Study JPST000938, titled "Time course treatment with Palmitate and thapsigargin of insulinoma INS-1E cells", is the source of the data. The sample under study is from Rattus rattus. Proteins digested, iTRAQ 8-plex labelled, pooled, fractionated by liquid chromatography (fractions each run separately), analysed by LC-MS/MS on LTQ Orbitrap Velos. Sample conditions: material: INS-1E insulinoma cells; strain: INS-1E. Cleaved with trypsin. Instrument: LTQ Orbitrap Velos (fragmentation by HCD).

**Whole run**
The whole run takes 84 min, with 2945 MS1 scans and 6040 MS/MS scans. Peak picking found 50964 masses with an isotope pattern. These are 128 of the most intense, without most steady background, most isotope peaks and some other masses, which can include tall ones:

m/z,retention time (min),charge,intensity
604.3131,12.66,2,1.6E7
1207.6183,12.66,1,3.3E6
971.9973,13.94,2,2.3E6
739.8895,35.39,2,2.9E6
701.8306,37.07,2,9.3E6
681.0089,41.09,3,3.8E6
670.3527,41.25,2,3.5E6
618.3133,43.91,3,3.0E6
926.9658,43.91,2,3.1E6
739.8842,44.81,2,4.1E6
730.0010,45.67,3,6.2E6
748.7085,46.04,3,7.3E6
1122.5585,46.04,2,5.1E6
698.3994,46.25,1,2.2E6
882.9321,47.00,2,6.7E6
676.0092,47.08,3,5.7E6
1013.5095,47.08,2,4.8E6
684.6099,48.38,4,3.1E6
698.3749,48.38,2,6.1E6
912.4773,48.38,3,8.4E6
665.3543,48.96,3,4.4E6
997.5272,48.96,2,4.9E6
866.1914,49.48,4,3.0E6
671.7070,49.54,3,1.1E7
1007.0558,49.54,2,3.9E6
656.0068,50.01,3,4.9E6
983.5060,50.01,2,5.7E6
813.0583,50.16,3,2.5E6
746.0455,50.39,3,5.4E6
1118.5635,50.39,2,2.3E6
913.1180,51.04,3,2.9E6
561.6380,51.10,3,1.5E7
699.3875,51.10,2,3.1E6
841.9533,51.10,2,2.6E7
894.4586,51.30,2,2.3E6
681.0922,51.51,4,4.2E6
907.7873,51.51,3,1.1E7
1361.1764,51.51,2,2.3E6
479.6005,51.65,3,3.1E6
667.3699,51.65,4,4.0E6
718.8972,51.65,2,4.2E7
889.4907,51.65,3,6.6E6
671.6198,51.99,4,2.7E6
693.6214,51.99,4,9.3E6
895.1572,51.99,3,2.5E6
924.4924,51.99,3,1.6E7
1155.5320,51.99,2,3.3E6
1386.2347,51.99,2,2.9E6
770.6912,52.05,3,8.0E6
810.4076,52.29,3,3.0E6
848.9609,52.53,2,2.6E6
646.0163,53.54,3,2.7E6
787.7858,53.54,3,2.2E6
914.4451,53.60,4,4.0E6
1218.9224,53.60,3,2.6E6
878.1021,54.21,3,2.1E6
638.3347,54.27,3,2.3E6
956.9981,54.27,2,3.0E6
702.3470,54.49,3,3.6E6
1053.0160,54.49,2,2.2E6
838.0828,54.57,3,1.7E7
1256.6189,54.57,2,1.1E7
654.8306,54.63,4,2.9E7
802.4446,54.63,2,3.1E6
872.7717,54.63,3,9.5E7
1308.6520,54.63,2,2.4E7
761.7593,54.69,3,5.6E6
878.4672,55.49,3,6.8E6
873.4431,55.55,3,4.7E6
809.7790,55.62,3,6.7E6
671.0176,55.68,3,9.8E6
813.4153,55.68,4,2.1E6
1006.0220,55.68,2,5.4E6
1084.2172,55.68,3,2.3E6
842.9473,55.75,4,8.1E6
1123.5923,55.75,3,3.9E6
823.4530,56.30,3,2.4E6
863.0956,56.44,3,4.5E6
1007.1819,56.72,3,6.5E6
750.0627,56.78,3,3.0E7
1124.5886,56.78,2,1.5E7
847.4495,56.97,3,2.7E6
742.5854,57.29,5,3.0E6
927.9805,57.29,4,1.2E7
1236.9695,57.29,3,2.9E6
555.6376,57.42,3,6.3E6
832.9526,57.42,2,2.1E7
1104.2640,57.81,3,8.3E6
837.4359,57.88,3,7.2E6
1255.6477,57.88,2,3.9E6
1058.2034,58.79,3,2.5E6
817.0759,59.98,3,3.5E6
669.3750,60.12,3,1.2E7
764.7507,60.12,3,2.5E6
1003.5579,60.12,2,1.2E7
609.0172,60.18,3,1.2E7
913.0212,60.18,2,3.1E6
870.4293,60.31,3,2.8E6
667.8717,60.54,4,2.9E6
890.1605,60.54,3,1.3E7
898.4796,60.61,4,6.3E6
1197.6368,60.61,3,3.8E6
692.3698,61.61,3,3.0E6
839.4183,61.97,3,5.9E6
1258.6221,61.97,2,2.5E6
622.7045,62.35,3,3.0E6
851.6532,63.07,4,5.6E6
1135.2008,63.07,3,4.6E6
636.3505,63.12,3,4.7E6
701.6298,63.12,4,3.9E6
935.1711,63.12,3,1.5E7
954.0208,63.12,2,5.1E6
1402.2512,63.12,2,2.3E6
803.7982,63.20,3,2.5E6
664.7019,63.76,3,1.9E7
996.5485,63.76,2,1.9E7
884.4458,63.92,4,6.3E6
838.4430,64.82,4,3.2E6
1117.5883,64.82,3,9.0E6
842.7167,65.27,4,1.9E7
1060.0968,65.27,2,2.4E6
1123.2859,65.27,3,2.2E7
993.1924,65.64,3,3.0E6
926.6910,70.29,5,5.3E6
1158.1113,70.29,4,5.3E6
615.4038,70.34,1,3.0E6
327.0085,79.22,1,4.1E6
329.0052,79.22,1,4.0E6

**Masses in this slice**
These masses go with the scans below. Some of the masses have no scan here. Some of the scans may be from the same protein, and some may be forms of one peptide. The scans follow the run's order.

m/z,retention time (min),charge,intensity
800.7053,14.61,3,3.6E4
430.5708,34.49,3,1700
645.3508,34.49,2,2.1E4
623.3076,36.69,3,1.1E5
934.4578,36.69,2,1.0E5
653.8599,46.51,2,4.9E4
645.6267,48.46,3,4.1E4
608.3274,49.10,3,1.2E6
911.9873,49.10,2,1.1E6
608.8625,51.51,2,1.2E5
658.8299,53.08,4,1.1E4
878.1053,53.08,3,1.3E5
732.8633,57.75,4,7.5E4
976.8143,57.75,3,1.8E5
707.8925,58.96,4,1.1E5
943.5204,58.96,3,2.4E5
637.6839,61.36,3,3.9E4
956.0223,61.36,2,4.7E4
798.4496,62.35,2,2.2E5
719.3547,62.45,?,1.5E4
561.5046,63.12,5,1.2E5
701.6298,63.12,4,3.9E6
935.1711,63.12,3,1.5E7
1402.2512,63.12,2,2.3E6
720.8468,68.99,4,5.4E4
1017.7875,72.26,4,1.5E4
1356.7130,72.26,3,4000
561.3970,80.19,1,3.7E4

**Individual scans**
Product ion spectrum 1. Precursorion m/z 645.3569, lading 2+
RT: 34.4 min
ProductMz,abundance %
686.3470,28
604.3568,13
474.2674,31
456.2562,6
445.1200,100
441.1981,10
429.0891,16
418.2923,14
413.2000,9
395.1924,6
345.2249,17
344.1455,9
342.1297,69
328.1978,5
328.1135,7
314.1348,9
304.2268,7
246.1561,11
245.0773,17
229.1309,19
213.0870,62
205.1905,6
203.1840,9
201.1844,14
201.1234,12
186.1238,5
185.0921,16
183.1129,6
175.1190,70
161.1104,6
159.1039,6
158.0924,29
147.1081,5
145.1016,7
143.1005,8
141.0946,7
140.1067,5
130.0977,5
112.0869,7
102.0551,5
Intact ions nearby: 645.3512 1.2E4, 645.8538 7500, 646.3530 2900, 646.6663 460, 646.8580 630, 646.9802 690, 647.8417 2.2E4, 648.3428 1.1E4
Assignment: (+304.21)-LADPDEVAR
Estimated confidence: high
Interpreted peaks:
- y_1, 175.1190
- y_2, 246.1561
- y_3, 345.2249
- y_4, 474.2674
- y_6, 686.3470
- b_1, 418.2923
- b_3, 604.3568
- y_1-NH3, 158.0924
- y_2-NH3, 229.1309
- y_3-NH3, 328.1978
- y_4-H2O, 456.2562
- DPD internal, 328.1135
- PDE internal, 342.1297
- DEV internal, 344.1455
- PDEV internal, 441.1981
- imm(E), 102.0551
- imm(R-NH3), 112.0869

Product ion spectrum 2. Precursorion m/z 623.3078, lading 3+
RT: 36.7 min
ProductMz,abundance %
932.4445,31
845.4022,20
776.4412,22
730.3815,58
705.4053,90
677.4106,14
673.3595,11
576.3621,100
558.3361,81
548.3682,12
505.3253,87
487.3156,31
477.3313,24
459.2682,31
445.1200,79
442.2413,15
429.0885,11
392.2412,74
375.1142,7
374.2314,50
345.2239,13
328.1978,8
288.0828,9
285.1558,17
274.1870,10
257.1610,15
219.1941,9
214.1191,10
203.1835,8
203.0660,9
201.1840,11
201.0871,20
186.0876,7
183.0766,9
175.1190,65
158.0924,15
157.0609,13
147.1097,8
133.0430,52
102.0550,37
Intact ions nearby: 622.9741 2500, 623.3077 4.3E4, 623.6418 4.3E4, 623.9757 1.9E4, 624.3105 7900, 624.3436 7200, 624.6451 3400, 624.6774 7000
Assignment: (+304.21)-SLAEAC(+57.02)SDGDVNAVR
Estimated confidence: very high
Interpreted peaks:
- y_1, 175.1190
- y_2, 274.1870
- y_3, 345.2239
- y_4, 459.2682
- y_5, 558.3361
- y_6, 673.3595
- y_7, 730.3815
- y_8, 845.4022
- y_9, 932.4445
- b_1, 392.2412
- b_2, 505.3253
- b_3, 576.3621
- b_4, 705.4053
- b_5, 776.4412
- y_1-NH3, 158.0924
- y_2-NH3, 257.1610
- y_3-NH3, 328.1978
- y_4-NH3, 442.2413
- b_2-H2O, 487.3156
- a_2, 477.3313
- a_3, 548.3682
- a_4, 677.4106
- AE-H2O internal, 183.0766
- NA internal, 186.0876
- AE internal, 201.0871
- SD internal, 203.0660
- VN internal, 214.1191
- VNA internal, 285.1558
- DGD internal, 288.0828
- SDGD internal, 375.1142
- imm(E), 102.0550
- imm(C(cam)), 133.0430

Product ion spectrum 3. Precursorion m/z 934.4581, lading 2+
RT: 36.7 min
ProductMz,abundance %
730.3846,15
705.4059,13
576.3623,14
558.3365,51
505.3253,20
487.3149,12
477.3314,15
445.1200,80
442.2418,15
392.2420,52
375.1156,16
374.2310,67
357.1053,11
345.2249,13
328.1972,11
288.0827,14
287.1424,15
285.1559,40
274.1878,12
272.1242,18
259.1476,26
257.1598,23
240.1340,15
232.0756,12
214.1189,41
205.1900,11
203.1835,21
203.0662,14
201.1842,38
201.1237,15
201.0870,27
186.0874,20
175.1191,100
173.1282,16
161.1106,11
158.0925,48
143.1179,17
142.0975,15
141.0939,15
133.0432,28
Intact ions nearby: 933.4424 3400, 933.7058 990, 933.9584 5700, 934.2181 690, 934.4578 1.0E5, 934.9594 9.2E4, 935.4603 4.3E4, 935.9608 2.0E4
The same neutral mass as scan 2, in a different charge state and at about the same time. Recurring here: scan 2's b_2, b_3, b_4, y_1, y_2, y_3, y_5 and y_7.
Assignment: (+304.21)-SLAEAC(+57.02)SDGDVNAVR
Estimated confidence: very high
Interpreted peaks:
- y_1, 175.1191
- y_2, 274.1878
- y_3, 345.2249
- y_5, 558.3365
- y_7, 730.3846
- b_1, 392.2420
- b_2, 505.3253
- b_3, 576.3623
- b_4, 705.4059
- y_1-NH3, 158.0925
- y_2-NH3, 257.1598
- y_3-NH3, 328.1972
- y_4-NH3, 442.2418
- b_2-H2O, 487.3149
- a_2, 477.3314
- NA internal, 186.0874
- AE internal, 201.0870
- SD internal, 203.0662
- VN internal, 214.1189
- AC(+57.02) internal, 232.0756
- AEA internal, 272.1242
- VNA internal, 285.1559
- DGD internal, 288.0827
- SDGD internal, 375.1156
- imm(C(cam)), 133.0432

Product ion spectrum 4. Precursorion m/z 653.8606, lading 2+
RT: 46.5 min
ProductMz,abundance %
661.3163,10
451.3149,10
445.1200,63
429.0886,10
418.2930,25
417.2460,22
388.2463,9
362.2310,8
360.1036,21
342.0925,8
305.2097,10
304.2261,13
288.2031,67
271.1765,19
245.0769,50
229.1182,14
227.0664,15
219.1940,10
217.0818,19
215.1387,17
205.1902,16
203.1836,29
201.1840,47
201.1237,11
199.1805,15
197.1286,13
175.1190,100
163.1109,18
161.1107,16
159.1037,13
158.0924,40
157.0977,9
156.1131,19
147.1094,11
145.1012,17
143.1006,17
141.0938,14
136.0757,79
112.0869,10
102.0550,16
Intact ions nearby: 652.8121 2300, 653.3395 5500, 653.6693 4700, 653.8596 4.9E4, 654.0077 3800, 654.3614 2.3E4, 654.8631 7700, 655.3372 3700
Assignment: (+304.21)-LLDEDEIR
Estimated confidence: very high
Interpreted peaks:
- y_1, 175.1190
- y_2, 288.2031
- y_3, 417.2460
- y_5, 661.3163
- b_1, 418.2930
- y_1-NH3, 158.0924
- y_2-NH3, 271.1765
- DED-H2O internal, 342.0925
- DED internal, 360.1036
- imm(E), 102.0550
- imm(R-NH3), 112.0869
- intact tag, 305.2097

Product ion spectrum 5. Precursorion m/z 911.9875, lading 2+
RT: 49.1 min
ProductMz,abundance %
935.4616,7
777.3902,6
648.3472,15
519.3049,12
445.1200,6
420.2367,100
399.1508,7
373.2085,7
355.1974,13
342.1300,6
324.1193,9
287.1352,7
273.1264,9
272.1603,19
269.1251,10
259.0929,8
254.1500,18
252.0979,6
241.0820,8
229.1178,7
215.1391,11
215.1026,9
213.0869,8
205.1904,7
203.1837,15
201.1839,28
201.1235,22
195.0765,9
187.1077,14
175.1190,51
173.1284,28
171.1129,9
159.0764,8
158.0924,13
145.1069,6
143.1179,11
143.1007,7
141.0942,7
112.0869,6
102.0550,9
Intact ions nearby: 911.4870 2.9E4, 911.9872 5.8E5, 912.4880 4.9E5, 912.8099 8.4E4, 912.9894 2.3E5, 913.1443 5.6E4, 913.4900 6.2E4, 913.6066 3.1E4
Assignment: (+304.21)-DVEETGITVASLER
Estimated confidence: high
Interpreted peaks:
- y_1, 175.1190
- b_1, 420.2367
- b_2, 519.3049
- b_3, 648.3472
- b_4, 777.3902
- b_6, 935.4616
- y_1-NH3, 158.0924
- y_2-NH3, 287.1352
- TGI-H2O internal, 254.1500
- TGI internal, 272.1603
- TGIT internal, 373.2085
- imm(E), 102.0550
- imm(R-NH3), 112.0869

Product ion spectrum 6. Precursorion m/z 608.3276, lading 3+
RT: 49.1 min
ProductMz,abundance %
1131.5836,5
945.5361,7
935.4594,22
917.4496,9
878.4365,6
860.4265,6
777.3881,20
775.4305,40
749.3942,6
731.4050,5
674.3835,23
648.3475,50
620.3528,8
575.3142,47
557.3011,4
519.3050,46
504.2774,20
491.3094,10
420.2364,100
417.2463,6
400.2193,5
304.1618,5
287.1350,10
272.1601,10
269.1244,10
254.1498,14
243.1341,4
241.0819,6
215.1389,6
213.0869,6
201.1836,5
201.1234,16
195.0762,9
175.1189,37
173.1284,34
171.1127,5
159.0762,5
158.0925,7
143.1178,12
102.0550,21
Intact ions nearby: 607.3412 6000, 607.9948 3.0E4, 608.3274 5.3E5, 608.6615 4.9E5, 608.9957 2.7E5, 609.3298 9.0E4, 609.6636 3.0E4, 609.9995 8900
The same neutral mass as scan 5, in a different charge state and at about the same time. The peaks in common include that scan's b_1, b_2, b_3, b_4, b_6 and y_1.
Assignment: (+304.21)-DVEETGITVASLER
Estimated confidence: very high
Interpreted peaks:
- y_1, 175.1189
- y_2, 304.1618
- y_3, 417.2463
- y_4, 504.2774
- y_5, 575.3142
- y_6, 674.3835
- y_7, 775.4305
- y_9, 945.5361
- b_1, 420.2364
- b_2, 519.3050
- b_3, 648.3475
- b_4, 777.3881
- b_5, 878.4365
- b_6, 935.4594
- y_1-NH3, 158.0925
- y_2-NH3, 287.1350
- y_3-NH3, 400.2193
- y_5-H2O, 557.3011
- b_5-H2O, 860.4265
- b_6-H2O, 917.4496
- b_8-H2O, 1131.5836
- a_2, 491.3094
- a_3, 620.3528
- a_4, 749.3942
- GI-CO internal, 143.1178
- TG internal, 159.0762
- GI internal, 171.1127
- TV-CO internal, 173.1284
- TV internal, 201.1234
- IT internal, 215.1389
- LE internal, 243.1341
- TGI-H2O internal, 254.1498
- TGI internal, 272.1601
- imm(E), 102.0550

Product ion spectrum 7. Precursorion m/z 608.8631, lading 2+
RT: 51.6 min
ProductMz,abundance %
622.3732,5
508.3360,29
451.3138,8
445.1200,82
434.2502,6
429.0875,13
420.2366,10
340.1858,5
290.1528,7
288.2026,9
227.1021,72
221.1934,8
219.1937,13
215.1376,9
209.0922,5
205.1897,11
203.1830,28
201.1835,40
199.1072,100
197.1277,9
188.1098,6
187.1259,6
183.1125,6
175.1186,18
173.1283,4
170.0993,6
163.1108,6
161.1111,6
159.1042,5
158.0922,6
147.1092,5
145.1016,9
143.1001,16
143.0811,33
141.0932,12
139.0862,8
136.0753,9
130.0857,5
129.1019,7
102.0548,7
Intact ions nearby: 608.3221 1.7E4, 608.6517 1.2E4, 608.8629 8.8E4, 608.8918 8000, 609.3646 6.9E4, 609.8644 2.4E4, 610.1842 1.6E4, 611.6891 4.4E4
Assignment: no reliable match

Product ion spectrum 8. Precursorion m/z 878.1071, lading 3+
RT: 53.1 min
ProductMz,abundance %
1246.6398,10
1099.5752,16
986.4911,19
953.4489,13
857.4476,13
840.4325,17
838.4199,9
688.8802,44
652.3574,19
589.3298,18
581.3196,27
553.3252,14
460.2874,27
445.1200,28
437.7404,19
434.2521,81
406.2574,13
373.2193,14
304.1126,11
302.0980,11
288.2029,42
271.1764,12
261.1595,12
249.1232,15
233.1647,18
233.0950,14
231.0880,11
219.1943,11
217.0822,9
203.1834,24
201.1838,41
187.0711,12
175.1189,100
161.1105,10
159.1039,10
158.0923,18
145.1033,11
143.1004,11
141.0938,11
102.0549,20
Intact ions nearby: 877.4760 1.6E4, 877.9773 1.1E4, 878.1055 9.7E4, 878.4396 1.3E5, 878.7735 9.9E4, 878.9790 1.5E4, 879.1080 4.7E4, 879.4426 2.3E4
Assignment: (+304.21)-EFAGEDTSDLFLEERETALR
Estimated confidence: very high
Interpreted peaks:
- y_1, 175.1189
- y_2, 288.2029
- y_4, 460.2874
- y_5, 589.3298
- y_6^2, 373.2193
- y_7^2, 437.7404
- y_11^2, 688.8802
- y_14^2, 840.4325
- b_1, 434.2521
- b_2, 581.3196
- b_3, 652.3574
- b_5, 838.4199
- b_6, 953.4489
- y_1-NH3, 158.0923
- y_2-NH3, 271.1764
- y_7-NH3, 857.4476
- y_8-NH3, 986.4911
- y_9-NH3, 1099.5752
- y_10-NH3, 1246.6398
- a_1, 406.2574
- a_2, 553.3252
- GE internal, 187.0711
- DT internal, 217.0822
- LF-CO internal, 233.1647
- LF internal, 261.1595
- GED internal, 302.0980
- DTS internal, 304.1126
- imm(E), 102.0549

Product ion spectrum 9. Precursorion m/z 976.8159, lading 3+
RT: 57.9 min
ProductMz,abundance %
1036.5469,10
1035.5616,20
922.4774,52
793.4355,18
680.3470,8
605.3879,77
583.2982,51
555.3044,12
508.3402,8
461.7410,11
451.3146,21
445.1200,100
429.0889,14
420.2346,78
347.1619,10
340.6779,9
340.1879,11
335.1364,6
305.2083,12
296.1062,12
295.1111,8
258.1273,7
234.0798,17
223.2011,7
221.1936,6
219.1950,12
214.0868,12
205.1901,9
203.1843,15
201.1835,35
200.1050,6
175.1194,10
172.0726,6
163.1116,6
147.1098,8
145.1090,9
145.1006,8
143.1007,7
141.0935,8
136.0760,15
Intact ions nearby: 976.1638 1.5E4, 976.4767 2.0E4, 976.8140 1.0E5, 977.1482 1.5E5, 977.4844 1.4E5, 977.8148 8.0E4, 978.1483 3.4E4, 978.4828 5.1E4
Assignment: (+304.21)-DYPLELFM(+15.99)AQC(+57.02)YGNVSDPGK(+304.21)
Estimated confidence: high
Interpreted peaks:
- y_1, 451.3146
- y_2, 508.3402
- y_3, 605.3879
- b_1, 420.2346
- b_2, 583.2982
- b_3, 680.3470
- b_4, 793.4355
- b_5, 922.4774
- b_6, 1035.5616
- a_2, 555.3044
- GN internal, 172.0726
- AQ internal, 200.1050
- FM(+15.99) internal, 295.1111
- YGN internal, 335.1364
- PLE internal, 340.1879
- imm(Y), 136.0760
- intact tag, 305.2083

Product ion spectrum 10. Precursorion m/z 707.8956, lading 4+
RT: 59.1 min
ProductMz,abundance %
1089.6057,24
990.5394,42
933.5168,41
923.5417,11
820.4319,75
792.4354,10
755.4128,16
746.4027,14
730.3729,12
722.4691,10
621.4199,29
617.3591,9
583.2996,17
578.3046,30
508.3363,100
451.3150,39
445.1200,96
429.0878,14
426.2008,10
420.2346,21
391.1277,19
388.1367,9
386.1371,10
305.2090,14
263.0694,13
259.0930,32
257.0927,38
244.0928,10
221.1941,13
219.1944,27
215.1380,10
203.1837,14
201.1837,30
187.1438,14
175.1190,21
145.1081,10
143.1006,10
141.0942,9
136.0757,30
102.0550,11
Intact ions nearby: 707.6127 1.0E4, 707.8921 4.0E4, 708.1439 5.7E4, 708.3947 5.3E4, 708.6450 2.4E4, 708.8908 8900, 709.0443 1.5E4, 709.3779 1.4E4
Assignment: (+304.21)-GTDELLGVM(+15.99)DQVTIINSTLGK(+304.21)
Estimated confidence: very high
Interpreted peaks:
- y_1, 451.3150
- y_2, 508.3363
- y_3, 621.4199
- y_4, 722.4691
- y_6, 923.5417
- b_3, 578.3046
- b_5, 820.4319
- b_6, 933.5168
- b_7, 990.5394
- b_8, 1089.6057
- a_5, 792.4354
- TI-CO internal, 187.1438
- TI internal, 215.1380
- DQ internal, 244.0928
- M(+15.99)D internal, 263.0694
- M(+15.99)DQ internal, 391.1277
- imm(E), 102.0550
- intact tag, 305.2090

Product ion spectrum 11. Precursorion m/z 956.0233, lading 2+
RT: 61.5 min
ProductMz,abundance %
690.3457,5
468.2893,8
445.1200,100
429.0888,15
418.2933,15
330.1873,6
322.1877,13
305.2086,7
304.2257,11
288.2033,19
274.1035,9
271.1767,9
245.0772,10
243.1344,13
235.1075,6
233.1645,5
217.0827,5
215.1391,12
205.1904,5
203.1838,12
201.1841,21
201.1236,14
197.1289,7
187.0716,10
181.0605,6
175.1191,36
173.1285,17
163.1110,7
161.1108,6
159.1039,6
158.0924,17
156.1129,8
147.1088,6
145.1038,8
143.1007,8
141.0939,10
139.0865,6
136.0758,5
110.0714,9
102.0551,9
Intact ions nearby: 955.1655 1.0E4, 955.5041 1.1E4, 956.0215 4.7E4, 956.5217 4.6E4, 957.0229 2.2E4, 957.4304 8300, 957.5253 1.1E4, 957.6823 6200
Assignment: (+304.21)-LFSIELVDESGEIR
Estimated confidence: high
Interpreted peaks:
- y_1, 175.1191
- y_2, 288.2033
- y_6, 690.3457
- b_1, 418.2933
- y_1-NH3, 158.0924
- y_2-NH3, 271.1767
- ESG internal, 274.1035
- imm(E), 102.0551
- intact tag, 305.2086

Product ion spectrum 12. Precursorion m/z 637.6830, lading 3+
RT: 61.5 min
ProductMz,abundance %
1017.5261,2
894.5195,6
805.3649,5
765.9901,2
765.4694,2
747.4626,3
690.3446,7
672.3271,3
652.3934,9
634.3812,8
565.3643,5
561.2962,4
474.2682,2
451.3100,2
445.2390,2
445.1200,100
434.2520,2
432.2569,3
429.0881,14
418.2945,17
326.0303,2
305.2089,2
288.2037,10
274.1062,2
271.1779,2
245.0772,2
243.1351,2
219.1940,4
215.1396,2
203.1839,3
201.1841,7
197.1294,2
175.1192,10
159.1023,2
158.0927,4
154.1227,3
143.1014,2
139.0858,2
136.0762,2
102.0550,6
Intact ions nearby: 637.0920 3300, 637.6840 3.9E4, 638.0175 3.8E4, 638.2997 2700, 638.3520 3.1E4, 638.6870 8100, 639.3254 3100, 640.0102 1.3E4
The same neutral mass as scan 11, in a different charge state and at about the same time. Recurring here: that scan's b_1, y_1, y_2 and y_6.
Assignment: (+304.21)-LFSIELVDESGEIR
Estimated confidence: very high
Interpreted peaks:
- y_1, 175.1192
- y_2, 288.2037
- y_4, 474.2682
- y_5, 561.2962
- y_6, 690.3446
- y_7, 805.3649
- y_9, 1017.5261
- b_1, 418.2945
- b_2, 565.3643
- b_3, 652.3934
- b_4, 765.4694
- b_5, 894.5195
- y_1-NH3, 158.0927
- y_2-NH3, 271.1779
- y_6-H2O, 672.3271
- b_3-H2O, 634.3812
- b_4-H2O, 747.4626
- ESG internal, 274.1062
- imm(E), 102.0550
- intact tag, 305.2089

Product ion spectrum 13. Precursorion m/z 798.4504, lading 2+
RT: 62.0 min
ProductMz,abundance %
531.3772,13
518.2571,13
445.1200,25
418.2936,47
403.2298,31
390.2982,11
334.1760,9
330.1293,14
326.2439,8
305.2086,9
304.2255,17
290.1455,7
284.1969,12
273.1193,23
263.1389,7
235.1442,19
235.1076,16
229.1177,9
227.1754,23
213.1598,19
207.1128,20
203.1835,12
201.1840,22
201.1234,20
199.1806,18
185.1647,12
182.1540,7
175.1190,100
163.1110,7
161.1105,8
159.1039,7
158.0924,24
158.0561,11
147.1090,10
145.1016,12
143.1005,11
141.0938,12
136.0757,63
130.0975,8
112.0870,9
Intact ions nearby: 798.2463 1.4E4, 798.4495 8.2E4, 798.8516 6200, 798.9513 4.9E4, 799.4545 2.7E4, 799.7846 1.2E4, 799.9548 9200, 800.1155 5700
Assignment: (+304.21)-LIVAYVDDLDR
Estimated confidence: very high
Interpreted peaks:
- y_1, 175.1190
- y_2, 290.1455
- y_3, 403.2298
- y_4, 518.2571
- b_1, 418.2936
- b_2, 531.3772
- y_1-NH3, 158.0924
- y_2-NH3, 273.1193
- a_1, 390.2982
- IV-CO internal, 185.1647
- DL-CO internal, 201.1234
- AY-CO internal, 207.1128
- IV internal, 213.1598
- DL internal, 229.1177
- AY internal, 235.1076
- YV-CO internal, 235.1442
- YV internal, 263.1389
- IVA internal, 284.1969
- VDD internal, 330.1293
- VAY internal, 334.1760
- imm(R-NH3), 112.0870
- imm(Y), 136.0757
- intact tag, 305.2086

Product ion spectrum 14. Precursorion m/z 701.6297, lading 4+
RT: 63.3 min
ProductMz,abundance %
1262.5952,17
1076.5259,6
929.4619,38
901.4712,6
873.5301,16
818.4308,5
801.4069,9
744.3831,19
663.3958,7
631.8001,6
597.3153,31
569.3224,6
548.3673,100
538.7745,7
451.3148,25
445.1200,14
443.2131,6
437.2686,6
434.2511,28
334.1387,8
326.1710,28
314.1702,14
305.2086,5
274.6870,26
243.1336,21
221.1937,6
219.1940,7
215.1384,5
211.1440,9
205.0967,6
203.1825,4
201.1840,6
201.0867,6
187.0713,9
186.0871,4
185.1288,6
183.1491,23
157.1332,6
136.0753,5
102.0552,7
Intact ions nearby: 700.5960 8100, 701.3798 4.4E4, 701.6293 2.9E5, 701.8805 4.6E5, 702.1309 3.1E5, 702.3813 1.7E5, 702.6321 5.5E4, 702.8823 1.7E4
Assignment: (+304.21)-EYFGQFGEIEAIELPIDPK(+304.21)
Estimated confidence: very high
Interpreted peaks:
- y_1, 451.3148
- y_2, 548.3673
- y_2^2, 274.6870
- y_3, 663.3958
- y_5, 873.5301
- y_5^2, 437.2686
- b_1, 434.2511
- b_2, 597.3153
- b_3, 744.3831
- b_4, 801.4069
- b_5, 929.4619
- b_6, 1076.5259
- b_8, 1262.5952
- a_2, 569.3224
- a_5, 901.4712
- AI-CO internal, 157.1332
- LP-CO internal, 183.1491
- AI internal, 185.1288
- GQ internal, 186.0871
- GE internal, 187.0713
- EA internal, 201.0867
- FG internal, 205.0967
- LP internal, 211.1440
- EI-CO internal, 215.1384
- EI internal, 243.1336
- IEA internal, 314.1702
- PID internal, 326.1710
- FGE internal, 334.1387
- EIEA internal, 443.2131
- imm(E), 102.0552
- imm(Y), 136.0753
- intact tag, 305.2086

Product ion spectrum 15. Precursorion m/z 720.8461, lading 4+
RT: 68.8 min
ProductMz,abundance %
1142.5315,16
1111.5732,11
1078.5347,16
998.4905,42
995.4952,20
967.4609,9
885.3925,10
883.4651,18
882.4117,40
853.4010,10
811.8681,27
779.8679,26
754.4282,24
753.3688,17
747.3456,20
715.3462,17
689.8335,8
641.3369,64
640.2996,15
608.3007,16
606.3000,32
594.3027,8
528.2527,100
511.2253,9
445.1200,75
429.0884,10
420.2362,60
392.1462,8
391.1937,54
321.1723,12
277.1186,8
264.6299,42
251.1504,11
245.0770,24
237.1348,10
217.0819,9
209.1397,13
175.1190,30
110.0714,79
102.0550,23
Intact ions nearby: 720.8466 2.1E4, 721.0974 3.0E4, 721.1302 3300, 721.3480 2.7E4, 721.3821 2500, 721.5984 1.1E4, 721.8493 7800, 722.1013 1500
Assignment: (+304.21)-N(+0.98)GEFELM(+15.99)HVDEFIDELLHSER
Estimated confidence: high
Interpreted peaks:
- y_1, 175.1190
- y_3, 391.1937
- y_4, 528.2527
- y_4^2, 264.6299
- y_5, 641.3369
- y_5^2, 321.1723
- y_7, 883.4651
- y_8, 998.4905
- y_9, 1111.5732
- b_1, 420.2362
- b_3, 606.3000
- b_4, 753.3688
- b_5, 882.4117
- b_6, 995.4952
- b_7, 1142.5315
- b_8^2, 640.2996
- b_9^2, 689.8335
- b_10^2, 747.3456
- b_11^2, 811.8681
- y_4-NH3, 511.2253
- b_7-CH4SO, 1078.5347
- HV-CO internal, 209.1397
- SE internal, 217.0819
- HV internal, 237.1348
- DE internal, 245.0770
- LH internal, 251.1504
- EF internal, 277.1186
- DEF internal, 392.1462
- imm(E), 102.0550
- imm(H), 110.0714

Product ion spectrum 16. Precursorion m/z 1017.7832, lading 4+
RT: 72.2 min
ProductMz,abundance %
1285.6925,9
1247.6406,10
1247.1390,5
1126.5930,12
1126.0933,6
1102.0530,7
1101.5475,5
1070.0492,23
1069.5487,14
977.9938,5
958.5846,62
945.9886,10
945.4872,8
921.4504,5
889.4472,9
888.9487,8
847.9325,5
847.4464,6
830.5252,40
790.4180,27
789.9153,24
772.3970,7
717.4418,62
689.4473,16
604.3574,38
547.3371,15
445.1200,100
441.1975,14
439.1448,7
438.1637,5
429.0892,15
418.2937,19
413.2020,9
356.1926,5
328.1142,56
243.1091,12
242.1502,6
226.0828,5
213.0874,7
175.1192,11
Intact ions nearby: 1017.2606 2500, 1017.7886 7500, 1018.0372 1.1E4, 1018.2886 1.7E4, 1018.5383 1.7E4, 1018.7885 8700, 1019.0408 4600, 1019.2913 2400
Assignment: (+304.21)-LEGLIQPDDLINQLTFIM(+15.99)DANQTYLVSERLER
Estimated confidence: high
Interpreted peaks:
- y_1, 175.1192
- y_13^2, 789.9153
- y_18^2, 1101.5475
- y_19^3, 772.3970
- b_1, 418.2937
- b_2, 547.3371
- b_3, 604.3574
- b_4, 717.4418
- b_5, 830.5252
- b_6, 958.5846
- b_9, 1285.6925
- y_18-CH4SO^2, 1069.5487
- a_4, 689.4473
- PD internal, 213.0874
- IQ internal, 242.1502
- NQ internal, 243.1091
- PDD internal, 328.1142
- INQ internal, 356.1926
- PDDL internal, 441.1975
- y_13^2 13C, 790.4180
- y_18-CH4SO^2 13C, 1070.0492
- y_18^2 13C, 1102.0530

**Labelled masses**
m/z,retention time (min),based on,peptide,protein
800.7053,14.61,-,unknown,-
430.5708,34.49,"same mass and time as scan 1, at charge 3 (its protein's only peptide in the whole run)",(+304.21)-LADPDEVAR,Ets2 (rests on one peptide)
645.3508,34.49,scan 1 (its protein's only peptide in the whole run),(+304.21)-LADPDEVAR,Ets2 (rests on one peptide)
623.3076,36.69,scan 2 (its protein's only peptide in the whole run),(+304.21)-SLAEAC(+57.02)SDGDVNAVR,Ankhd1 (rests on one peptide)
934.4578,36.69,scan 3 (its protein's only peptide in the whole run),(+304.21)-SLAEAC(+57.02)SDGDVNAVR,Ankhd1 (rests on one peptide)
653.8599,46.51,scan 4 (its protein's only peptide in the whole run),(+304.21)-LLDEDEIR,Htatsf1 (rests on one peptide)
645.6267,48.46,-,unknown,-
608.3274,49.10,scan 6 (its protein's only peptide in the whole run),(+304.21)-DVEETGITVASLER,Zc3h15 (rests on one peptide)
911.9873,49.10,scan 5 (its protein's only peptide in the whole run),(+304.21)-DVEETGITVASLER,Zc3h15 (rests on one peptide)
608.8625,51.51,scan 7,unknown,-
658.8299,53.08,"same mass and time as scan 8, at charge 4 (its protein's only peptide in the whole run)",(+304.21)-EFAGEDTSDLFLEERETALR,Xpo1 (rests on one peptide)
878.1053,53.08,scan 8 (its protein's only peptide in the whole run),(+304.21)-EFAGEDTSDLFLEERETALR,Xpo1 (rests on one peptide)
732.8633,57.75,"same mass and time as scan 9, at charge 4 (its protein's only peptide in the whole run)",(+304.21)-DYPLELFM(+15.99)AQC(+57.02)YGNVSDPGK(+304.21),Bckdha (rests on one peptide)
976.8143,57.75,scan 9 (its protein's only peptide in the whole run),(+304.21)-DYPLELFM(+15.99)AQC(+57.02)YGNVSDPGK(+304.21),Bckdha (rests on one peptide)
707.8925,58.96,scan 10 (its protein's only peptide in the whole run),(+304.21)-GTDELLGVM(+15.99)DQVTIINSTLGK(+304.21),Gcat (rests on one peptide)
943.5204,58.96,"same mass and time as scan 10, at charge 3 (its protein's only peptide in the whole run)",(+304.21)-GTDELLGVM(+15.99)DQVTIINSTLGK(+304.21),Gcat (rests on one peptide)
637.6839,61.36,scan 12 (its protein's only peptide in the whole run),(+304.21)-LFSIELVDESGEIR,Rpa1 (rests on one peptide)
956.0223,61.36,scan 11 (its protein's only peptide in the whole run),(+304.21)-LFSIELVDESGEIR,Rpa1 (rests on one peptide)
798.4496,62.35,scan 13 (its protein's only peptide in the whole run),(+304.21)-LIVAYVDDLDR,Tcerg1 (rests on one peptide)
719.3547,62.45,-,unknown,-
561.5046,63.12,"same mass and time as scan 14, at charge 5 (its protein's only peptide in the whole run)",(+304.21)-EYFGQFGEIEAIELPIDPK(+304.21),Hnrnpab (rests on one peptide)
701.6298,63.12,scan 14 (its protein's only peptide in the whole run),(+304.21)-EYFGQFGEIEAIELPIDPK(+304.21),Hnrnpab (rests on one peptide)
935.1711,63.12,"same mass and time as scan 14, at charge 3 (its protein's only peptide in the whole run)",(+304.21)-EYFGQFGEIEAIELPIDPK(+304.21),Hnrnpab (rests on one peptide)
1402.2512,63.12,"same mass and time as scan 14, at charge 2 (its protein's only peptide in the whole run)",(+304.21)-EYFGQFGEIEAIELPIDPK(+304.21),Hnrnpab (rests on one peptide)
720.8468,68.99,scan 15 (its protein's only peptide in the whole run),(+304.21)-N(+0.98)GEFELM(+15.99)HVDEFIDELLHSER,Prpf38a (rests on one peptide)
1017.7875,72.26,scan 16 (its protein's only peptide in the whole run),(+304.21)-LEGLIQPDDLINQLTFIM(+15.99)DANQTYLVSERLER,Faf2 (rests on one peptide)
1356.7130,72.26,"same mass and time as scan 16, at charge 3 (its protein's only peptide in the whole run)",(+304.21)-LEGLIQPDDLINQLTFIM(+15.99)DANQTYLVSERLER,Faf2 (rests on one peptide)
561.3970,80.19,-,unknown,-